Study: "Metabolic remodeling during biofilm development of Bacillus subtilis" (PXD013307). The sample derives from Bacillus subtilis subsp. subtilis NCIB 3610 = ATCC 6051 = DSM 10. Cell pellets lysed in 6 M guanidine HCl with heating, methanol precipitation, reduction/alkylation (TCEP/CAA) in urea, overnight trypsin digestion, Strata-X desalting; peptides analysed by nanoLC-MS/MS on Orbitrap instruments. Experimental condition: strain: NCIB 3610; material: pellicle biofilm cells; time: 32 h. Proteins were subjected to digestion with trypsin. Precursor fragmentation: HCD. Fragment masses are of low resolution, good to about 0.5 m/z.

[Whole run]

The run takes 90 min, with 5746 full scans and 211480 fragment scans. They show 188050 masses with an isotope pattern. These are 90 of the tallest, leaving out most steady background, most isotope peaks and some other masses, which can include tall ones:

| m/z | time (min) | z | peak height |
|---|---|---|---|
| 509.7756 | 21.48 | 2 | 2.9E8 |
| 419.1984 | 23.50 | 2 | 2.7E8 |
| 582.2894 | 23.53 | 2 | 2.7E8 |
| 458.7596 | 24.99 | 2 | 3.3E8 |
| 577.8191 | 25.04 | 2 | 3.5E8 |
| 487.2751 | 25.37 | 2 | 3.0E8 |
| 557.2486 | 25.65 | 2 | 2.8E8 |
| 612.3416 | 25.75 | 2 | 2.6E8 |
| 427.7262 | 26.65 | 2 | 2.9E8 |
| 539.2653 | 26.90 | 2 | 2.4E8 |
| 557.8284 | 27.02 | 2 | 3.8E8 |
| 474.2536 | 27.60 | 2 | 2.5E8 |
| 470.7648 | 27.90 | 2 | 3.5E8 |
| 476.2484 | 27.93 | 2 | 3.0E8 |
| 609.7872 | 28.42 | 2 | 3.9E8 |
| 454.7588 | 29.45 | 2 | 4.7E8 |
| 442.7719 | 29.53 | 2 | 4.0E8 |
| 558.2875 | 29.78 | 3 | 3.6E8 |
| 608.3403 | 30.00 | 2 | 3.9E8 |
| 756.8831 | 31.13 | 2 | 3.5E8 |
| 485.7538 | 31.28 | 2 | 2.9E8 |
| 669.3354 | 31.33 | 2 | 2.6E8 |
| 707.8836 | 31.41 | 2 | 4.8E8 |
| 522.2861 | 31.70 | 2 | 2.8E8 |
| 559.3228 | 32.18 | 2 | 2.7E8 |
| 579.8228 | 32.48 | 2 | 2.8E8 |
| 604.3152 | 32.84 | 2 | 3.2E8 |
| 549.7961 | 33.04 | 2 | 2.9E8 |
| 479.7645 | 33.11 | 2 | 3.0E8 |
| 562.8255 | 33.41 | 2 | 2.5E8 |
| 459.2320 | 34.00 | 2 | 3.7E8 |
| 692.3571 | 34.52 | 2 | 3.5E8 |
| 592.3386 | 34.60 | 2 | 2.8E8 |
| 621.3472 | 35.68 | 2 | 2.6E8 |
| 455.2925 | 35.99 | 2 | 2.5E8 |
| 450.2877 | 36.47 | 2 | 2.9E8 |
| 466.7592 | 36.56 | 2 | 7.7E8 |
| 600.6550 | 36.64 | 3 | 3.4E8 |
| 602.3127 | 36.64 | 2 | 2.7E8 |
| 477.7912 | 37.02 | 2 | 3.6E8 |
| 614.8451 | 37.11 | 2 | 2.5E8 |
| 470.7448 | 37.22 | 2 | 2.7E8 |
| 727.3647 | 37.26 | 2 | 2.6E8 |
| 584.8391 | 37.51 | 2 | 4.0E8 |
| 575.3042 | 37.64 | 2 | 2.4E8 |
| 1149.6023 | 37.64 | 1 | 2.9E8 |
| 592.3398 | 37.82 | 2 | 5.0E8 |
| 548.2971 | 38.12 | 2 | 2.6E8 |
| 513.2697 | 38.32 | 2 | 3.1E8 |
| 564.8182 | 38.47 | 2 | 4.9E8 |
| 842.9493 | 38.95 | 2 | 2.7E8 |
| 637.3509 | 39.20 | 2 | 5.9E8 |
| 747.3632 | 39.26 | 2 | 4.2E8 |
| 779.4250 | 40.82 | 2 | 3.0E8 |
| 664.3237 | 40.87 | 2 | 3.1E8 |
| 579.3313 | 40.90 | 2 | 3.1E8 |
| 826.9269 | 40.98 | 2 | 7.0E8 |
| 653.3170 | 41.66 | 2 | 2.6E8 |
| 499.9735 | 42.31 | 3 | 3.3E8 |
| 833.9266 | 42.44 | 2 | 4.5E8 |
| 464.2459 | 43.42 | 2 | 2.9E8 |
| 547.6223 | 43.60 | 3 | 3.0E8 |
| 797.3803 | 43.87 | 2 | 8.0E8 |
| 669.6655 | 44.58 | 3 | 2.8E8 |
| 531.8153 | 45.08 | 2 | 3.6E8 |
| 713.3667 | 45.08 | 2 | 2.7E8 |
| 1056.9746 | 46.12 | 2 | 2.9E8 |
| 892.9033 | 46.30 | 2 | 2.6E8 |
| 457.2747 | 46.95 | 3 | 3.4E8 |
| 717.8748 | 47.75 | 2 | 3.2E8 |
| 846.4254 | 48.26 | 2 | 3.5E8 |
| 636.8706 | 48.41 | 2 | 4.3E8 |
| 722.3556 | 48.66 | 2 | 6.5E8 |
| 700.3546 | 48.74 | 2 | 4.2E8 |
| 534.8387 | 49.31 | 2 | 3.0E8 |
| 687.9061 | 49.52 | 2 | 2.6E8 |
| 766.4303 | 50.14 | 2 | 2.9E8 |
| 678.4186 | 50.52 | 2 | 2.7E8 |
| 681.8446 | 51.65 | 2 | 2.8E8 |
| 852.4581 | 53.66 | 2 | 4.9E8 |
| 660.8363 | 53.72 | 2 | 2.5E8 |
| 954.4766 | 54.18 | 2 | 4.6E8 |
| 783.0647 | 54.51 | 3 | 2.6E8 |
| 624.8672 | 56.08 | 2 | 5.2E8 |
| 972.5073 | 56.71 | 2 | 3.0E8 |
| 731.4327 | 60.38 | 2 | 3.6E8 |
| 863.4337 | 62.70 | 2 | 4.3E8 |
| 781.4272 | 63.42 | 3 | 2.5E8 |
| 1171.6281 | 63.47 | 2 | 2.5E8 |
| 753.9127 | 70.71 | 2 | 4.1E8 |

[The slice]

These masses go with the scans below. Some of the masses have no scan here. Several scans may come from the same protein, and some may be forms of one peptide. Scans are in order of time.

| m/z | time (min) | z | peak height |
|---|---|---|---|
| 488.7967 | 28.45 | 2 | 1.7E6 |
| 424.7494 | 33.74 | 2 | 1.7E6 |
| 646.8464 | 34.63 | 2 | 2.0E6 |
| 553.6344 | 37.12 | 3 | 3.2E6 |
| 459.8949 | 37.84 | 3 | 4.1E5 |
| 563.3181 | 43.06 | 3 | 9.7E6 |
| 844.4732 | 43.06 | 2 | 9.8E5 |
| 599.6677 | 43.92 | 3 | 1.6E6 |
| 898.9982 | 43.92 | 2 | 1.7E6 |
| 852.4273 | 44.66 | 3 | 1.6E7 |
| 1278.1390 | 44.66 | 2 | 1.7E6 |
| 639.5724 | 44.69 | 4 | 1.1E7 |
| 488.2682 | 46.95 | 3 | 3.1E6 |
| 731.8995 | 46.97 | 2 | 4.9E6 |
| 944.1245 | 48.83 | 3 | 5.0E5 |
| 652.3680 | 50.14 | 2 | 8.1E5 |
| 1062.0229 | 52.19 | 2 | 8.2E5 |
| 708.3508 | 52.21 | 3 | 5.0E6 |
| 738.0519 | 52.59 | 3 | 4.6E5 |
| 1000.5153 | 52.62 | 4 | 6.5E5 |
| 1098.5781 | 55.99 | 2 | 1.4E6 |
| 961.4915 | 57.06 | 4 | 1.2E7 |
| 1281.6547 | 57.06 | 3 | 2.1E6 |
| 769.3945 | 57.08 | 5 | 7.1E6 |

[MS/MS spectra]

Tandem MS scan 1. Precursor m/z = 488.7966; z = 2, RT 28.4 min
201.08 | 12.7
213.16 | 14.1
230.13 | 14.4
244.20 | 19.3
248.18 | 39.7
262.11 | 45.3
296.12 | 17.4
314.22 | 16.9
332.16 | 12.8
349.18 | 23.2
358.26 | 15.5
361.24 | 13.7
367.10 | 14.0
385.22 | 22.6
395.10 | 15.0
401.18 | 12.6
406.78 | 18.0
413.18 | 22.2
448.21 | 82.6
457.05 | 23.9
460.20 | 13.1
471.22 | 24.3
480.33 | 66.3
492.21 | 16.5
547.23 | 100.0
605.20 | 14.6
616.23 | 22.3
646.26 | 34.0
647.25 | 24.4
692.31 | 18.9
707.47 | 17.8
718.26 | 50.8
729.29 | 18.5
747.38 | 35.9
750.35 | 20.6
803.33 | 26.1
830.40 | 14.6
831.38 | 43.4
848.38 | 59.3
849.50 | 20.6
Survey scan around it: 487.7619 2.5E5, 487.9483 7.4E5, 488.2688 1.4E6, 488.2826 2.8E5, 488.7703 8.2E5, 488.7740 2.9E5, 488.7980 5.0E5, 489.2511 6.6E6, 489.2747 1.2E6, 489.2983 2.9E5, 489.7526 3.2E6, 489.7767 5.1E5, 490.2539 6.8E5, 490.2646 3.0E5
Identified fragments: 248.18 (y2 +TK); 361.24 (y3 +I); 492.21 (y4 +M); 605.20 (y5 +I); 692.31 (y6 +S); 848.38 (y8 +GV); 616.23 (b6); 729.29 (b7 +I); 830.40 (b8 +T); 831.38 (y8-NH3); 849.50 (y8 M+1)
Peptide matches: {"KGVSIMITK": 0.99}
From: 4-diphosphocytidyl-2-C-methyl-D-erythritol kinase (ispE, P37550)

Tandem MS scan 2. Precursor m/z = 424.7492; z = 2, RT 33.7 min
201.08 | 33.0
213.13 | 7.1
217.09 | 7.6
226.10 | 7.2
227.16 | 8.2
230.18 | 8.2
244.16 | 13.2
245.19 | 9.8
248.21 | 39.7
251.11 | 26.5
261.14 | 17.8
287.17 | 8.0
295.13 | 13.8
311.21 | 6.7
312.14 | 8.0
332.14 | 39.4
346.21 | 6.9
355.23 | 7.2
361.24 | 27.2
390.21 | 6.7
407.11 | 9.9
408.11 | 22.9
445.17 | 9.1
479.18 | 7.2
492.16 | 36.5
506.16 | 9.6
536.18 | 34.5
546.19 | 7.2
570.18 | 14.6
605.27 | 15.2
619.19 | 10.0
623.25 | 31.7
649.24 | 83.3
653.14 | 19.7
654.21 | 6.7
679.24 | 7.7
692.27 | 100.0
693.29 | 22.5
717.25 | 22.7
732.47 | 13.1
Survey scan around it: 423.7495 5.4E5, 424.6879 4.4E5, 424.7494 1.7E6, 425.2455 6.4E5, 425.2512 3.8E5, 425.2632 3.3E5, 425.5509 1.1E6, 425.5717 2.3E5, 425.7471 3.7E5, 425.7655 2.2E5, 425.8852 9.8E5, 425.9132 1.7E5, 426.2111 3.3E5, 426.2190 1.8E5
Compared with scan 1, this peptide measures about 128.09 Da lighter. The peaks in common include scan 1's y2, y3, y4, y5 and y6.
Identified fragments: 248.21 (y2 +TK); 361.24 (y3 +I); 492.16 (y4 +M); 605.27 (y5 +I); 692.27 (y6 +S); 244.16 (b3 +GVS); 230.18 (y2-H2O); 226.10 (b3-H2O); 693.29 (y6 M+1)
Peptide matches: {"GVSIMITK": 0.90}
From: 4-diphosphocytidyl-2-C-methyl-D-erythritol kinase (ispE, P37550)

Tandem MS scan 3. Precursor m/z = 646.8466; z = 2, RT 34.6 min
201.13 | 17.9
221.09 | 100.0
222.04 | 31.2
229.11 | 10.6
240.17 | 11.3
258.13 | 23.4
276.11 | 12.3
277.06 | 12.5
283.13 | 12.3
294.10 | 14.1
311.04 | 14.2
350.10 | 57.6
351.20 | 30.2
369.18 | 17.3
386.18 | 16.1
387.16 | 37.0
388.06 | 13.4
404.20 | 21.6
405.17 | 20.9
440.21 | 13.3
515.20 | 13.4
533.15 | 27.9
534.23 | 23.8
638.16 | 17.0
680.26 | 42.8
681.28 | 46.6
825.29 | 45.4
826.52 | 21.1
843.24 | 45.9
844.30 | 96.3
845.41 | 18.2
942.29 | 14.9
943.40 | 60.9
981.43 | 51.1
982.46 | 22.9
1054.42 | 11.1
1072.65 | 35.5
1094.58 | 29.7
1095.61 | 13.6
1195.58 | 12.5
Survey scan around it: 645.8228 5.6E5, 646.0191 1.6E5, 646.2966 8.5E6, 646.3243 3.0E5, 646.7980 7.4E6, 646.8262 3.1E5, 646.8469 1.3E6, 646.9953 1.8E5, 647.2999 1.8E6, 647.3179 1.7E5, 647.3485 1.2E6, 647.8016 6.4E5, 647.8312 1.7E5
Identified fragments: 825.29 (y7); 981.43 (y9 +GV); 1094.58 (y10 +I); 1195.58 (y11 +T); 369.18 (b4); 404.20 (y7-H2O++); 294.10 (b3-H2O); 440.21 (a5); 982.46 (y9 M+1); 1095.61 (y10 M+1)
Peptide matches: {"PTIGVSTAEVYR": 0.85, "something else": 0.15}
From: 4-diphosphocytidyl-2-C-methyl-D-erythritol kinase (ispE, P37550)

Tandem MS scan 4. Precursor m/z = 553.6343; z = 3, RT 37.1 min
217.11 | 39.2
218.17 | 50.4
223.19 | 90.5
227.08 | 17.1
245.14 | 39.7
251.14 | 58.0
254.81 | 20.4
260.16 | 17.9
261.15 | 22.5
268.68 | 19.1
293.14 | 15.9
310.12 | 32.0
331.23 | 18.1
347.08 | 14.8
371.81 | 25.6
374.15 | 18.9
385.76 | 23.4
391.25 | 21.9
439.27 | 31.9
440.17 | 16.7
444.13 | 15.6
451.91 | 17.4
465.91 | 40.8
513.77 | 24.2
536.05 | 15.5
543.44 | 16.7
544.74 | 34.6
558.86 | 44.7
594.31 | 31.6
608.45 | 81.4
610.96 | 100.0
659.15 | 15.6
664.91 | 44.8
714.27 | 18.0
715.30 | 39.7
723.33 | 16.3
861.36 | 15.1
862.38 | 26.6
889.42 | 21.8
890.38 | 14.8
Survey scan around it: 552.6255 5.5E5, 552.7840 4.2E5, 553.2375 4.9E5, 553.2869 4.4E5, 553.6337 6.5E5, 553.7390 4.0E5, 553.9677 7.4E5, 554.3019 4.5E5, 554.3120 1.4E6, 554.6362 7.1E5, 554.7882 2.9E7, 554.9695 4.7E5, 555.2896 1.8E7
Identified fragments: 218.17 (y2 +AK); 331.23 (y3 +L); 444.13 (y4 +I); 543.44 (y5 +V); 889.42 (y7 +C[Carbamidomethyl]W); 513.77 (y8++ +H); 610.96 (y10++ +PP); 251.14 (b2 +HI); 439.27 (b4 +ST); 268.68 (b5++ +P); 385.76 (b7++ +PH); 465.91 (b8++ +C[Carbamidomethyl]); 558.86 (b9++ +W); 608.45 (b10++ +V); 664.91 (b11++ +I); 223.19 (a2); 310.12 (a3); 890.38 (y7 M+1)
Peptide matches: {"HISTPPHC[Carbamidomethyl]WVILAK": 0.99}
From: 4-diphosphocytidyl-2-C-methyl-D-erythritol kinase (ispE, P37550)

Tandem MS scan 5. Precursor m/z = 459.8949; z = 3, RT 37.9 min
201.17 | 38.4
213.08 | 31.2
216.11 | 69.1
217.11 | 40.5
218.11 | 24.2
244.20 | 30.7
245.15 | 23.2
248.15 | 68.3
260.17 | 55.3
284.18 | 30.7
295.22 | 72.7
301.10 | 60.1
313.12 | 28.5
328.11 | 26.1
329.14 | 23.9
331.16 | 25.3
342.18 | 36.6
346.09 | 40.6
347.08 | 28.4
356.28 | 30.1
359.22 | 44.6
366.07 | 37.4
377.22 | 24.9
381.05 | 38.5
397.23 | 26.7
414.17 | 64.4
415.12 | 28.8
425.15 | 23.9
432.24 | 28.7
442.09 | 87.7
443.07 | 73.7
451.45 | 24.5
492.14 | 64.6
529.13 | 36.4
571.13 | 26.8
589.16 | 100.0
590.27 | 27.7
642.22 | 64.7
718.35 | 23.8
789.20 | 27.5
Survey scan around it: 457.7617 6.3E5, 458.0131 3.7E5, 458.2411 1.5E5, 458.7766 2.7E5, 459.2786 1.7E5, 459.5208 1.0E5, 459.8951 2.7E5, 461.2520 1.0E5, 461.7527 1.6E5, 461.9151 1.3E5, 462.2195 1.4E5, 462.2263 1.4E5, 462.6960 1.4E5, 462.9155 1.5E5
Identified fragments: 248.15 (y2 +TK); 377.22 (y3 +E); 492.14 (y4 +D); 589.16 (y5 +P); 295.22 (y5++); 414.17 (b3 +LYH); 642.22 (b5 +ID); 789.20 (b6 +F); 313.12 (b5-H2O++ or b5-NH3++); 590.27 (y5 M+1)
Peptide matches: {"LYHIDFPDETK": 0.99}
From: Uncharacterized protein YkuH (ykuH, O31696)

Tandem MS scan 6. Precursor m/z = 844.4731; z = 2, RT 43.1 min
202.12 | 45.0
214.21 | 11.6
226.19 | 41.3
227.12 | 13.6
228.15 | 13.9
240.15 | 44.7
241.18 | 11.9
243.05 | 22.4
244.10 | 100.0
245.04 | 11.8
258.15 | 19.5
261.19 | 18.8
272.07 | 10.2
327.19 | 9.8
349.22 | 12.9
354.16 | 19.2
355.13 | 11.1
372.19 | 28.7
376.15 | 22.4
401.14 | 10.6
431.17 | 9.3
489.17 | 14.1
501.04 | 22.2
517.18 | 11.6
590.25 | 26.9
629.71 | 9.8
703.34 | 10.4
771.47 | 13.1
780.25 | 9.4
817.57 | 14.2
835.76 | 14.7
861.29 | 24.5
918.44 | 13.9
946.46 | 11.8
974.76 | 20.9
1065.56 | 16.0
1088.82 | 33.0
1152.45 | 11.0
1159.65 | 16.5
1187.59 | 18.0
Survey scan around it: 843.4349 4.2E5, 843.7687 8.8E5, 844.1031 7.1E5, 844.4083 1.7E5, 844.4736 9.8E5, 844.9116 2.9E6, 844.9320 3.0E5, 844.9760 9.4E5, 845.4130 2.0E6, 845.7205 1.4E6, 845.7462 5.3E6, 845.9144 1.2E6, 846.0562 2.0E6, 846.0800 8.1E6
Identified fragments: 372.19 (y3 +KPK); 501.04 (y4 +E); 272.07 (b2 +RD); 861.29 (b7); 1187.59 (b10 +LNV); 771.47 (b13++ +EKP); 226.19 (y2-H2O); 354.16 (y3-H2O); 244.10 (y2 or a2); 835.76 (precursor-H2O++)
Peptide matches: {"RDLFETVLNVEKPK": 0.99}
From: Glucose-6-phosphate isomerase (pgi, P80860)

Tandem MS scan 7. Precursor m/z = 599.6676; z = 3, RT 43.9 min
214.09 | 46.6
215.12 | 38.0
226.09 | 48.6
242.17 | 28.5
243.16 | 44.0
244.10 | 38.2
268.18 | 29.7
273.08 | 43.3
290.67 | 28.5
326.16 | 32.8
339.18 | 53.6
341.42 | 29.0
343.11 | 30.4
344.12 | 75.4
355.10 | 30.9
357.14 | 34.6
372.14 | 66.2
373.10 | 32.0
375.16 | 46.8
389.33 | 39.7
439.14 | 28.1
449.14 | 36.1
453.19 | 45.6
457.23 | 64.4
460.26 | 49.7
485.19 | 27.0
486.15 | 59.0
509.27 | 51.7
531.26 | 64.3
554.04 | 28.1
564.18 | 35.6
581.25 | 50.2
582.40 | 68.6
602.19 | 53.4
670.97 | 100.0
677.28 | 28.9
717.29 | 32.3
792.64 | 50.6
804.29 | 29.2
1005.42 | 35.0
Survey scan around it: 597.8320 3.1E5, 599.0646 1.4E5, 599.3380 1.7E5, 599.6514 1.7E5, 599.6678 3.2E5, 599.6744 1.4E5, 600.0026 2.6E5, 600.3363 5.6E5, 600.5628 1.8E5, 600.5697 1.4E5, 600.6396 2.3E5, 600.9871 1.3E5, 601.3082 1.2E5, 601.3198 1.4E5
Identified fragments: 389.33 (y3 +TLR); 460.26 (y4 +A); 531.26 (y5 +A); 602.19 (y6 +A); 717.29 (y7 +D); 804.29 (y8 +S); 1005.42 (y11 +GGS); 792.64 (b9 or y18++)
Peptide matches: {"VIPVAAGLAGGSSDAAATLR": 0.90}
From: 4-diphosphocytidyl-2-C-methyl-D-erythritol kinase (ispE, P37550)

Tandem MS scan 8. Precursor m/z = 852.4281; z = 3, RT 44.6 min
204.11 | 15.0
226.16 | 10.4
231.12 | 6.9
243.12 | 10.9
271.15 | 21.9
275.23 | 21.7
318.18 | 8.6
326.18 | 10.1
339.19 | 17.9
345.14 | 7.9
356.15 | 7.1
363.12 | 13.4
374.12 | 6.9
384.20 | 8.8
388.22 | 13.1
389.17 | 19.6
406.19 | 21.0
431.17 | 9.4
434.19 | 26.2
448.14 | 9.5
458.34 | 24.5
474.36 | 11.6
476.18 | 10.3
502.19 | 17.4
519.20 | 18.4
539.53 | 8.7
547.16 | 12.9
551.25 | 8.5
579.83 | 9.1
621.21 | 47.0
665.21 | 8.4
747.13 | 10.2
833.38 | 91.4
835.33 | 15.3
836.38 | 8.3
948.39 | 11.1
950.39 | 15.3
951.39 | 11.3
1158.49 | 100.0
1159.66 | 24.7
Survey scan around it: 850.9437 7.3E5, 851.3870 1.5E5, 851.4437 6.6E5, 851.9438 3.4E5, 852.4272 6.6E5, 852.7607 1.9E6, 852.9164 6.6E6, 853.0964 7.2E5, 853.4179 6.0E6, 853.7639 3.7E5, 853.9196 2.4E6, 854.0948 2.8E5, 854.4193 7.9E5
Identified fragments: 204.11 (y2 +GK); 275.23 (y3 +A); 388.22 (y4 +L); 551.25 (y5 +Y); 665.21 (y6 +N); 835.33 (y8 +GL); 950.39 (y9 +D); 226.16 (b2 +PK); 363.12 (b3 +H); 948.39 (b8); 539.53 (b9++ +E); 747.13 (b13++); 345.14 (b3-H2O); 836.38 (y8 M+1); 951.39 (y9 M+1)
Peptide matches: {"PKHELTIEEADNDLDGLNYLAGK": 0.99}
From: Glucose-6-phosphate isomerase (pgi, P80860)

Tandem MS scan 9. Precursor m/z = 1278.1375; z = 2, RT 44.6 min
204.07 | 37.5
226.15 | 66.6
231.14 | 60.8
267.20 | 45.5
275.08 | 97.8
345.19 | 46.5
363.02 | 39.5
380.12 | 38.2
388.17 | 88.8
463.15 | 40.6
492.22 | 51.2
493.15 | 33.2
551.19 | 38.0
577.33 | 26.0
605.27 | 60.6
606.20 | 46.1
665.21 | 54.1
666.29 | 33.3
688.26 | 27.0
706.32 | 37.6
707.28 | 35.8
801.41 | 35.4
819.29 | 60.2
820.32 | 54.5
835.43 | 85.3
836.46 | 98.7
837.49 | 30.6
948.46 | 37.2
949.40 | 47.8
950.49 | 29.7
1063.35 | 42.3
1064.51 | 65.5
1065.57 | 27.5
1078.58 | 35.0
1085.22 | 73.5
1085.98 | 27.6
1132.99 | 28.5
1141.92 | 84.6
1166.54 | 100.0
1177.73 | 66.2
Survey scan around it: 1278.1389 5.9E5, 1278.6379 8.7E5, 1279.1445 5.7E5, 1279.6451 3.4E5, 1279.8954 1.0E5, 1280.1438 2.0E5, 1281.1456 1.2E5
The same neutral mass as scan 8, at another charge and at about the same time. Shared peaks include that scan's b3, b8, y2, y3, y4, y5, y6 and y8.
Identified fragments: 204.07 (y2 +GK); 275.08 (y3 +A); 388.17 (y4 +L); 551.19 (y5 +Y); 665.21 (y6 +N); 835.43 (y8 +GL); 1063.35 (y10 +LD); 226.15 (b2 +PK); 363.02 (b3 +H); 492.22 (b4 +E); 605.27 (b5 +L); 706.32 (b6 +T); 819.29 (b7 +I); 948.46 (b8 +E); 345.19 (b3-H2O); 688.26 (b6-H2O); 801.41 (b7-H2O); 577.33 (a5)
Peptide matches: {"PKHELTIEEADNDLDGLNYLAGK": 0.99}
From: Glucose-6-phosphate isomerase (pgi, P80860)

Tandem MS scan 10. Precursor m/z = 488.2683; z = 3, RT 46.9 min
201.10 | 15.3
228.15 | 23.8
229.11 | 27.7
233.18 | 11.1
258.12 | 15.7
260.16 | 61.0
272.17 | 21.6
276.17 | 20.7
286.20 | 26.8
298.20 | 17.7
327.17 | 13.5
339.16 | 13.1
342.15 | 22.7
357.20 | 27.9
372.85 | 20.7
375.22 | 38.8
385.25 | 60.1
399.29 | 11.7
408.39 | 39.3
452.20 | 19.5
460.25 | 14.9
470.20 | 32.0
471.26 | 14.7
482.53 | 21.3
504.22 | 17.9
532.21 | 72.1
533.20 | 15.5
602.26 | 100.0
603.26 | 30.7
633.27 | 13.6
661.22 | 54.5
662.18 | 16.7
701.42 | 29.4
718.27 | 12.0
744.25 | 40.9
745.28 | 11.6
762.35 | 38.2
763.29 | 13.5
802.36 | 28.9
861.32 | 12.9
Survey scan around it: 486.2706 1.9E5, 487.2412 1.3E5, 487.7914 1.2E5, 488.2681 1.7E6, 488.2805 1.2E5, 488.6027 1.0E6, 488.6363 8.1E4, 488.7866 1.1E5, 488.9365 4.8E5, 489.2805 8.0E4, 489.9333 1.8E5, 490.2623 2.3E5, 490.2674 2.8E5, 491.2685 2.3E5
Relative to scan 6, the neutral mass is about 225.15 Da lighter. The peaks in common include scan 6's b2 and b7. Shifted by that mass: that scan's y4 to 276.17 (y2 here).
Identified fragments: 276.17 (y2 +EK); 375.22 (y3 +V); 602.26 (y5 +LN); 701.42 (y6 +V); 802.36 (y7 +T); 272.17 (b2 +RD); 385.25 (b3 +L); 532.21 (b4 +F); 661.22 (b5 +E); 762.35 (b6 +T); 861.32 (b7 +V); 258.12 (y2-H2O); 342.15 (y6-H2O++); 372.85 (b6-H2O++); 357.20 (a3 or y3-H2O); 482.53 (precursor-H2O+++); 533.20 (b4 M+1); 603.26 (y5 M+1); 662.18 (b5 M+1); 763.29 (b6 M+1)
Peptide matches: {"RDLFETVLNVEK": 0.99}
From: Glucose-6-phosphate isomerase (pgi, P80860)

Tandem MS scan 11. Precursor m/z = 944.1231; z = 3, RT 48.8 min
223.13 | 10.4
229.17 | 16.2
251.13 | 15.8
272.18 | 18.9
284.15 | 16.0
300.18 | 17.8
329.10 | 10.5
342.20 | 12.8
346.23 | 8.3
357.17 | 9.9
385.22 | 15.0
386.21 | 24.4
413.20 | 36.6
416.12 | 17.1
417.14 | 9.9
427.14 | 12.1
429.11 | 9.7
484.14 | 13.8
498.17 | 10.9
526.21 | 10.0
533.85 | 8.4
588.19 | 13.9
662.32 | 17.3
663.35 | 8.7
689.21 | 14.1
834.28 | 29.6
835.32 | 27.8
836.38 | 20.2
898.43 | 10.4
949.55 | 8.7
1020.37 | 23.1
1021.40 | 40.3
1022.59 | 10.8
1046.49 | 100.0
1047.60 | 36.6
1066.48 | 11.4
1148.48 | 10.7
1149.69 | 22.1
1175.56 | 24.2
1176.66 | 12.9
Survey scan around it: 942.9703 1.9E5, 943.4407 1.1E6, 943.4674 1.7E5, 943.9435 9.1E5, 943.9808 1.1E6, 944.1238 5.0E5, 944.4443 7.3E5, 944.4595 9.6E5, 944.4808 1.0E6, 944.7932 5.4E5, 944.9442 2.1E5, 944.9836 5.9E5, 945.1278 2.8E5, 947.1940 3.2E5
Identified fragments: 898.43 (y7); 1066.48 (y9 +PA); 533.85 (y9++); 834.28 (y14++); 357.17 (b4); 1149.69 (y20-H2O++)
Peptide matches: {"GALDASKDFATSELEDNPAYQYAVVR": 0.60, "something else": 0.40}
From: Glucose-6-phosphate isomerase (pgi, P80860), if the peptide is right

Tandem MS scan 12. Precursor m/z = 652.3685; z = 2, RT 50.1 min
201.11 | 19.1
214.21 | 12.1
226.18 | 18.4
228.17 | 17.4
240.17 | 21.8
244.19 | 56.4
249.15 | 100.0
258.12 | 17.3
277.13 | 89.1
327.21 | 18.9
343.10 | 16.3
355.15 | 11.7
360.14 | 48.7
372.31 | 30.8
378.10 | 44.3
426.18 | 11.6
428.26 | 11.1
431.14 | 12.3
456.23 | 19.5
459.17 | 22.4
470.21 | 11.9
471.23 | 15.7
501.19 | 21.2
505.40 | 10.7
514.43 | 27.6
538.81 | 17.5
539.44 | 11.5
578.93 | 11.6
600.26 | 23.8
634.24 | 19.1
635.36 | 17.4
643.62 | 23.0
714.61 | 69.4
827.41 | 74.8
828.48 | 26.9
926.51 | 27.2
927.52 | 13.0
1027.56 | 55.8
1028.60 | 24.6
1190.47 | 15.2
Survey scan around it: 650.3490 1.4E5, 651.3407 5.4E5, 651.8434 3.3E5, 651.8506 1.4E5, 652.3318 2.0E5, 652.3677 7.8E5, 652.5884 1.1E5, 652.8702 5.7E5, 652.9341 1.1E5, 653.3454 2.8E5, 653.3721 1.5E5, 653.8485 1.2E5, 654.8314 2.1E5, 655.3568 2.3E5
Identified fragments: 244.19 (y2 +PK); 372.31 (y3 +K); 501.19 (y4 +E); 600.26 (y5 +V); 714.61 (y6 +N); 827.41 (y7 +L); 926.51 (y8 +V); 1027.56 (y9 +T); 514.43 (y9++); 578.93 (y10++ +E); 277.13 (b2 +FE); 378.10 (b3 +T); 226.18 (y2-H2O); 355.15 (y3-NH3); 505.40 (y9-H2O++); 360.14 (b3-H2O); 459.17 (b4-H2O); 249.15 (a2); 643.62 (precursor-H2O++); 828.48 (y7 M+1); 927.52 (y8 M+1); 1028.60 (y9 M+1)
Peptide matches: {"FETVLNVEKPK": 0.99}
From: Glucose-6-phosphate isomerase (pgi, P80860)

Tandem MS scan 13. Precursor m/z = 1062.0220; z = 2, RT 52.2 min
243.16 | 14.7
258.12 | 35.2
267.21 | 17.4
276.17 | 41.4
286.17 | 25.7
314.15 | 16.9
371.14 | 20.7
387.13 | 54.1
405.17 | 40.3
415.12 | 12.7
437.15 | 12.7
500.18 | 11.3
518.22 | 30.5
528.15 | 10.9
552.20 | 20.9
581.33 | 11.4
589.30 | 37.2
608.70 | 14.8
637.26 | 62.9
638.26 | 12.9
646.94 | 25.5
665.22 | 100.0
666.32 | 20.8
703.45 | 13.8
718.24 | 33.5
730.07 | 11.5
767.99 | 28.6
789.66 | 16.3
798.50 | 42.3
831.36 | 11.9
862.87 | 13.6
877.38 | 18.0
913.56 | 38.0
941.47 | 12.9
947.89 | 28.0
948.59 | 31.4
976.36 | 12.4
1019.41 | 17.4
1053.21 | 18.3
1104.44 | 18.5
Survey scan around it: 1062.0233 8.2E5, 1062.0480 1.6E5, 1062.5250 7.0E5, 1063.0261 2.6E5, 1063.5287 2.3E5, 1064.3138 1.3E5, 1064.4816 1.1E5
Identified fragments: 276.17 (y2 +EK); 405.17 (y3 +E); 518.22 (y4 +I); 589.30 (y5 +A); 718.24 (y6 +E); 831.36 (y7 +I); 1019.41 (y9 +GM); 730.07 (y13++); 798.50 (y14++ +H); 862.87 (y15++ +E); 947.89 (y17++ +GI); 286.17 (b3 +LDG); 528.15 (b5 +IE); 665.22 (b6 +H); 877.38 (b8 +PD); 976.36 (b9 +V); 1104.44 (b10 +Q); 581.33 (b11++ +G); 646.94 (b12++ +M); 703.45 (b13++ +I); 767.99 (b14++ +E); 258.12 (a3); 371.14 (a4); 637.26 (a6); 500.18 (a5 or y4-H2O); 1053.21 (precursor-H2O++); 666.32 (b6 M+1)
Peptide matches: {"LDGIEHPDVQGMIEAIEEK": 0.99}
From: 4-diphosphocytidyl-2-C-methyl-D-erythritol kinase (ispE, P37550)

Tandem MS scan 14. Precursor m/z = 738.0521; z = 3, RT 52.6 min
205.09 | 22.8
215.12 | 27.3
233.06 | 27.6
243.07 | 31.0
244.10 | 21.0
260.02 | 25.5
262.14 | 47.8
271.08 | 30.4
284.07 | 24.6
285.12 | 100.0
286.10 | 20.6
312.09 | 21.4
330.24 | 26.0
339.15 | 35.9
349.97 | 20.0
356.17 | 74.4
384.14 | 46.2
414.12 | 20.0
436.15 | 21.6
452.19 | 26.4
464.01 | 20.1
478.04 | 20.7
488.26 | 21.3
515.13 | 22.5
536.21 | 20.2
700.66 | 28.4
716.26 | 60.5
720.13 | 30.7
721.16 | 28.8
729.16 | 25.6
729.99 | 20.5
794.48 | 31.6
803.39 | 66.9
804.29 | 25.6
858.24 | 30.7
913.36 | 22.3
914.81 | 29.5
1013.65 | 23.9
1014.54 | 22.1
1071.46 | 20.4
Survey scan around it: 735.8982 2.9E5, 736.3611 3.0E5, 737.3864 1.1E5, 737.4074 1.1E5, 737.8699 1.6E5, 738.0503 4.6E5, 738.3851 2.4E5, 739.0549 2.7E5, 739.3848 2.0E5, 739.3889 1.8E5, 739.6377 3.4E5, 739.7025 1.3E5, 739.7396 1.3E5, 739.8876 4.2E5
Identified fragments: 260.02 (y2 +IK); 478.04 (y4 +AM[Oxidation]); 803.39 (y7 +PEV); 1071.46 (y9 +MH); 536.21 (y9++); 858.24 (y15++); 914.81 (y16++ +L); 285.12 (b3 +LGN); 384.14 (b4 +V); 913.36 (b9); 700.66 (y12++ or y19+++); 804.29 (y7 M+1)
Peptide matches: {"LGNVLESVTLDMHPEVAM[Oxidation]IK": 0.90}
From: 4-diphosphocytidyl-2-C-methyl-D-erythritol kinase (ispE, P37550)

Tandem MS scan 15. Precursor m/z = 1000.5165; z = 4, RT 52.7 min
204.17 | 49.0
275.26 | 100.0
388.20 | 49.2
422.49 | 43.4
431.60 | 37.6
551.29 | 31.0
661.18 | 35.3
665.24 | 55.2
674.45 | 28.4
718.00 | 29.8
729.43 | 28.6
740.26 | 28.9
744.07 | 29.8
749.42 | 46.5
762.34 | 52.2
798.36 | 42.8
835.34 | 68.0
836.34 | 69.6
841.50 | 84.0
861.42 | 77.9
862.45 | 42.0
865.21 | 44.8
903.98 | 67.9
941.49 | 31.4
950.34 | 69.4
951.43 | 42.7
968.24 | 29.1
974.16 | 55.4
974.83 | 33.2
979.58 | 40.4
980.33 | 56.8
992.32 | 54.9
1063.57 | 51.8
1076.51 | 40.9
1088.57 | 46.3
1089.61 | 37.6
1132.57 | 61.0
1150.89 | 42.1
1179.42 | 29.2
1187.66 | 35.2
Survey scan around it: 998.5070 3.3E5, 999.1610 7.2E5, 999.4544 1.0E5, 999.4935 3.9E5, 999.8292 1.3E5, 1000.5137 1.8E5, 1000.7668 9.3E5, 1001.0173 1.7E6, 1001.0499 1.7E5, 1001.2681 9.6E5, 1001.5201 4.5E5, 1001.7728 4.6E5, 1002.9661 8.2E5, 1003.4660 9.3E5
Compared with scan 8, the neutral mass is about 1443.77 Da heavier. The peaks in common include that scan's y2, y3, y4, y5, y6, y8 and y9.
Identified fragments: 204.17 (y2 +GK); 275.26 (y3 +A); 388.20 (y4 +L); 551.29 (y5 +Y); 665.24 (y6 +N); 835.34 (y8 +GL); 950.34 (y9 +D); 1063.57 (y10 +L); 740.26 (y14++); 661.18 (b5); 762.34 (b6 +T); 861.42 (b7 +V); 1088.57 (b9 +LN); 1187.66 (b10 +V); 903.98 (b15++); 968.24 (b16++ +E); 1132.57 (b19++ +LTI); 798.36 (b20+++ +E); 941.49 (b24+++); 979.58 (b25+++ +D); 862.45 (b7 M+1); 951.43 (y9 M+1); 1089.61 (b9 M+1)
Peptide matches: {"RDLFETVLNVEKPKHELTIEEADNDLDGLNYLAGK": 0.99}
From: Glucose-6-phosphate isomerase (pgi, P80860)

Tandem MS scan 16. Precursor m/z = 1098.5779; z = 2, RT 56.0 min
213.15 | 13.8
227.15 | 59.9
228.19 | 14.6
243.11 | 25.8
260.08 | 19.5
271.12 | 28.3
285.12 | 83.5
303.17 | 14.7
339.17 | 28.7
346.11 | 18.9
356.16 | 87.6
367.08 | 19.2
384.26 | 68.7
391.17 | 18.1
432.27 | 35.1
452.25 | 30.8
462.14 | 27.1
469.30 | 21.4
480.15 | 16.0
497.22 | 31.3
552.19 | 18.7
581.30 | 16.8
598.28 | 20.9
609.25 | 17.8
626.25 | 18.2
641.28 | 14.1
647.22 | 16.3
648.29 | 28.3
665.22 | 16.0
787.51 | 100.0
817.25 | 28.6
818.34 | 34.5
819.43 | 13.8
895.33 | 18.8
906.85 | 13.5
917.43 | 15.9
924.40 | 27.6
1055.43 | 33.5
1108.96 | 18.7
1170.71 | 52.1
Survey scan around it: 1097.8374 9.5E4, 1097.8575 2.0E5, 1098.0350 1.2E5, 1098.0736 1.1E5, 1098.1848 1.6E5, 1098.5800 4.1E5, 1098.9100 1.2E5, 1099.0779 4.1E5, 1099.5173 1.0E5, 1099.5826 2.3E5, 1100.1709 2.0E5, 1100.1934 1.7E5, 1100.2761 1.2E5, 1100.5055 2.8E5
Against scan 14, this peptide measures about 15.99 Da lighter. Shared peaks include that scan's b3, b4 and y2. Moved by the same mass, divided by the ion's charge: scan 14's y4 to 462.14, y7 to 787.51, y9 to 1055.43, y16++ to 906.85.
Identified fragments: 260.08 (y2 +IK); 391.17 (y3 +M); 462.14 (y4 +A); 787.51 (y7 +PEV); 924.40 (y8 +H); 1055.43 (y9 +M); 1170.71 (y10 +D); 906.85 (y16++); 285.12 (b3 +LGN); 384.26 (b4 +V); 497.22 (b5 +L); 626.25 (b6 +E); 818.34 (b15++); 243.11 (y2-NH3); 367.08 (b4-NH3); 480.15 (b5-NH3); 609.25 (b6-NH3); 895.33 (b9-H2O); 356.16 (a4); 469.30 (a5); 598.28 (a6)
Peptide matches: {"LGNVLESVTLDMHPEVAMIK": 0.99}
From: 4-diphosphocytidyl-2-C-methyl-D-erythritol kinase (ispE, P37550)

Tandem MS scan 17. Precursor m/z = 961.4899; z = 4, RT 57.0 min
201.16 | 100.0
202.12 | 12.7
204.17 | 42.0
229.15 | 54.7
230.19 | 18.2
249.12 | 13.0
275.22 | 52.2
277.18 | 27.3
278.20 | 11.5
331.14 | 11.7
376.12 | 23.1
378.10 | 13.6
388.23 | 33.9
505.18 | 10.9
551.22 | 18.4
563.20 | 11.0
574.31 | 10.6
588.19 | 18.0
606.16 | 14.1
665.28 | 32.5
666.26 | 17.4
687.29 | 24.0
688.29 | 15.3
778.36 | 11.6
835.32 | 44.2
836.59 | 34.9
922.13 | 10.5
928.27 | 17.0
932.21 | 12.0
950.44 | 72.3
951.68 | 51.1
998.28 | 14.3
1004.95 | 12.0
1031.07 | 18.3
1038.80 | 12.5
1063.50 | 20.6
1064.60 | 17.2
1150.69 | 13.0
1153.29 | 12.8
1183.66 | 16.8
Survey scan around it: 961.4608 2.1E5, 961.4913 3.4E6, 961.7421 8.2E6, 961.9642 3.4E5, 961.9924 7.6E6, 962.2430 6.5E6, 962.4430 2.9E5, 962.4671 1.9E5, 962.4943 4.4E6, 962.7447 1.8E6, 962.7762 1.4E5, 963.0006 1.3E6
Against scan 15, the neutral mass is about 156.11 Da lighter. Recurring here: scan 15's y2, y3, y4, y5, y6, y8, y9 and y10. Moved by the same mass: scan 15's b5 to 505.18 (b4 here), b6 to 606.16 (b5 here).
Identified fragments: 204.17 (y2 +GK); 275.22 (y3 +A); 388.23 (y4 +L); 551.22 (y5 +Y); 665.28 (y6 +N); 778.36 (y7 +L); 835.32 (y8 +G); 950.44 (y9 +D); 1063.50 (y10 +L); 229.15 (b2 +DL); 376.12 (b3 +F); 505.18 (b4 +E); 606.16 (b5 +T); 588.19 (b5-H2O); 687.29 (b6-H2O); 201.16 (a2); 666.26 (y6 M+1); 1064.60 (y10 M+1)
Peptide matches: {"DLFETVLNVEKPKHELTIEEADNDLDGLNYLAGK": 0.90}
From: Glucose-6-phosphate isomerase (pgi, P80860)

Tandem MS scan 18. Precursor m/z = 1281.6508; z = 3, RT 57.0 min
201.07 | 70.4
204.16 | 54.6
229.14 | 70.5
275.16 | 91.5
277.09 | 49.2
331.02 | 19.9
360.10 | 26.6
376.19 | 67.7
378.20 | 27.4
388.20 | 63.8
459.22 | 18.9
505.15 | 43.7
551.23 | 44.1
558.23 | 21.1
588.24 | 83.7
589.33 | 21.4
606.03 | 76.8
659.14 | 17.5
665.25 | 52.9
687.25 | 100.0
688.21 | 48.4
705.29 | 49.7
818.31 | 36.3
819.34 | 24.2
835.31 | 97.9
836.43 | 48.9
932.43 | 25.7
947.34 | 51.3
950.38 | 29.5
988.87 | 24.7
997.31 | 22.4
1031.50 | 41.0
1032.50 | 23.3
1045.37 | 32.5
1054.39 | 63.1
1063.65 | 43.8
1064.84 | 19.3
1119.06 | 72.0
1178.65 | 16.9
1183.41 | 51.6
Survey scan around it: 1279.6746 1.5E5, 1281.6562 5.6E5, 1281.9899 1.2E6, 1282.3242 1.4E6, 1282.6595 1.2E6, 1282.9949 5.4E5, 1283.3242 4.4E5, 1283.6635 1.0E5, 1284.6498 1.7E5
The same neutral mass as scan 17, at another charge and at about the same time. Shared peaks include scan 17's y2, y3, y4, y5, y6, y8, y9 and y10.
Identified fragments: 204.16 (y2 +GK); 275.16 (y3 +A); 388.20 (y4 +L); 551.23 (y5 +Y); 665.25 (y6 +N); 835.31 (y8 +GL); 950.38 (y9 +D); 1063.65 (y10 +L); 1178.65 (y11 +D); 229.14 (b2 +DL); 376.19 (b3 +F); 505.15 (b4 +E); 606.03 (b5 +T); 705.29 (b6 +V); 818.31 (b7 +L); 1031.50 (b9 +NV); 947.34 (b16++); 997.31 (b17++ +T); 1054.39 (b18++ +I); 1119.06 (b19++ +E); 1183.41 (b20++ +E); 588.24 (b5-H2O); 687.25 (b6-H2O); 201.07 (a2); 988.87 (b17-H2O++ or b17-NH3++); 589.33 (b5-H2O M+1); 688.21 (b6-H2O M+1); 819.34 (b7 M+1); 836.43 (y8 M+1); 1064.84 (y10 M+1)
Peptide matches: {"DLFETVLNVEKPKHELTIEEADNDLDGLNYLAGK": 0.99}
From: Glucose-6-phosphate isomerase (pgi, P80860)

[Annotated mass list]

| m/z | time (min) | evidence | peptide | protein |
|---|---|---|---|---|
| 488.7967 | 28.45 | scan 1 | KGVSIMITK | ispE |
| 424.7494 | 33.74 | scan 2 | GVSIMITK | ispE |
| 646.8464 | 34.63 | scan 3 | PTIGVSTAEVYR | ispE |
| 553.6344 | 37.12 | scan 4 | HISTPPHC[Carbamidomethyl]WVILAK | ispE |
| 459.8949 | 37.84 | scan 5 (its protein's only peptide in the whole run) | LYHIDFPDETK | ykuH (rests on one peptide) |
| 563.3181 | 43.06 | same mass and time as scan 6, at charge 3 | RDLFETVLNVEKPK | pgi |
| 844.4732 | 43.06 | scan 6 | RDLFETVLNVEKPK | pgi |
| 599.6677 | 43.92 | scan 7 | VIPVAAGLAGGSSDAAATLR | ispE |
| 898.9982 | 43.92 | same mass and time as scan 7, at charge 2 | VIPVAAGLAGGSSDAAATLR | ispE |
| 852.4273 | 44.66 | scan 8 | PKHELTIEEADNDLDGLNYLAGK | pgi |
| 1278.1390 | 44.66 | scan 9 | PKHELTIEEADNDLDGLNYLAGK | pgi |
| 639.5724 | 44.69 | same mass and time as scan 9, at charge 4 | PKHELTIEEADNDLDGLNYLAGK | pgi |
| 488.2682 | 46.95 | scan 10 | RDLFETVLNVEK | pgi |
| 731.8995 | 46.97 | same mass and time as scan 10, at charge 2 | RDLFETVLNVEK | pgi |
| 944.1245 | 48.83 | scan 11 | GALDASKDFATSELEDNPAYQYAVVR (uncertain) | pgi, if the peptide is right |
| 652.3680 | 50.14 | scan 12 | FETVLNVEKPK | pgi |
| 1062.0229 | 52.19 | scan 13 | LDGIEHPDVQGMIEAIEEK | ispE |
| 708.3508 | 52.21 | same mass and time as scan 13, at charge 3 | LDGIEHPDVQGMIEAIEEK | ispE |
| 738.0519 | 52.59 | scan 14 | LGNVLESVTLDMHPEVAM[Oxidation]IK | ispE |
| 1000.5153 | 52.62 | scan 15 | RDLFETVLNVEKPKHELTIEEADNDLDGLNYLAGK | pgi |
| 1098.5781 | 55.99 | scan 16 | LGNVLESVTLDMHPEVAMIK | ispE |
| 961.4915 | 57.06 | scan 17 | DLFETVLNVEKPKHELTIEEADNDLDGLNYLAGK | pgi |
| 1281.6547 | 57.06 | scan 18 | DLFETVLNVEKPKHELTIEEADNDLDGLNYLAGK | pgi |
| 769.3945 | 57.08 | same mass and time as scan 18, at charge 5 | DLFETVLNVEKPKHELTIEEADNDLDGLNYLAGK | pgi |

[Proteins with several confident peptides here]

- Scans 1, 2, 3, 4, 7, 13, 14 and 16: 7 peptides of 4-diphosphocytidyl-2-C-methyl-D-erythritol kinase (ispE, P37550). These scans cover residues 83-111, 157-182, 186-204 and 213-232 of its 289 residues.
- Scans 6, 8, 9, 10, 12, 15, 17 and 18: 6 peptides of Glucose-6-phosphate isomerase (pgi, P80860). These scans cover residues 322-356 of its 450 residues. Scan 11 may belong here too.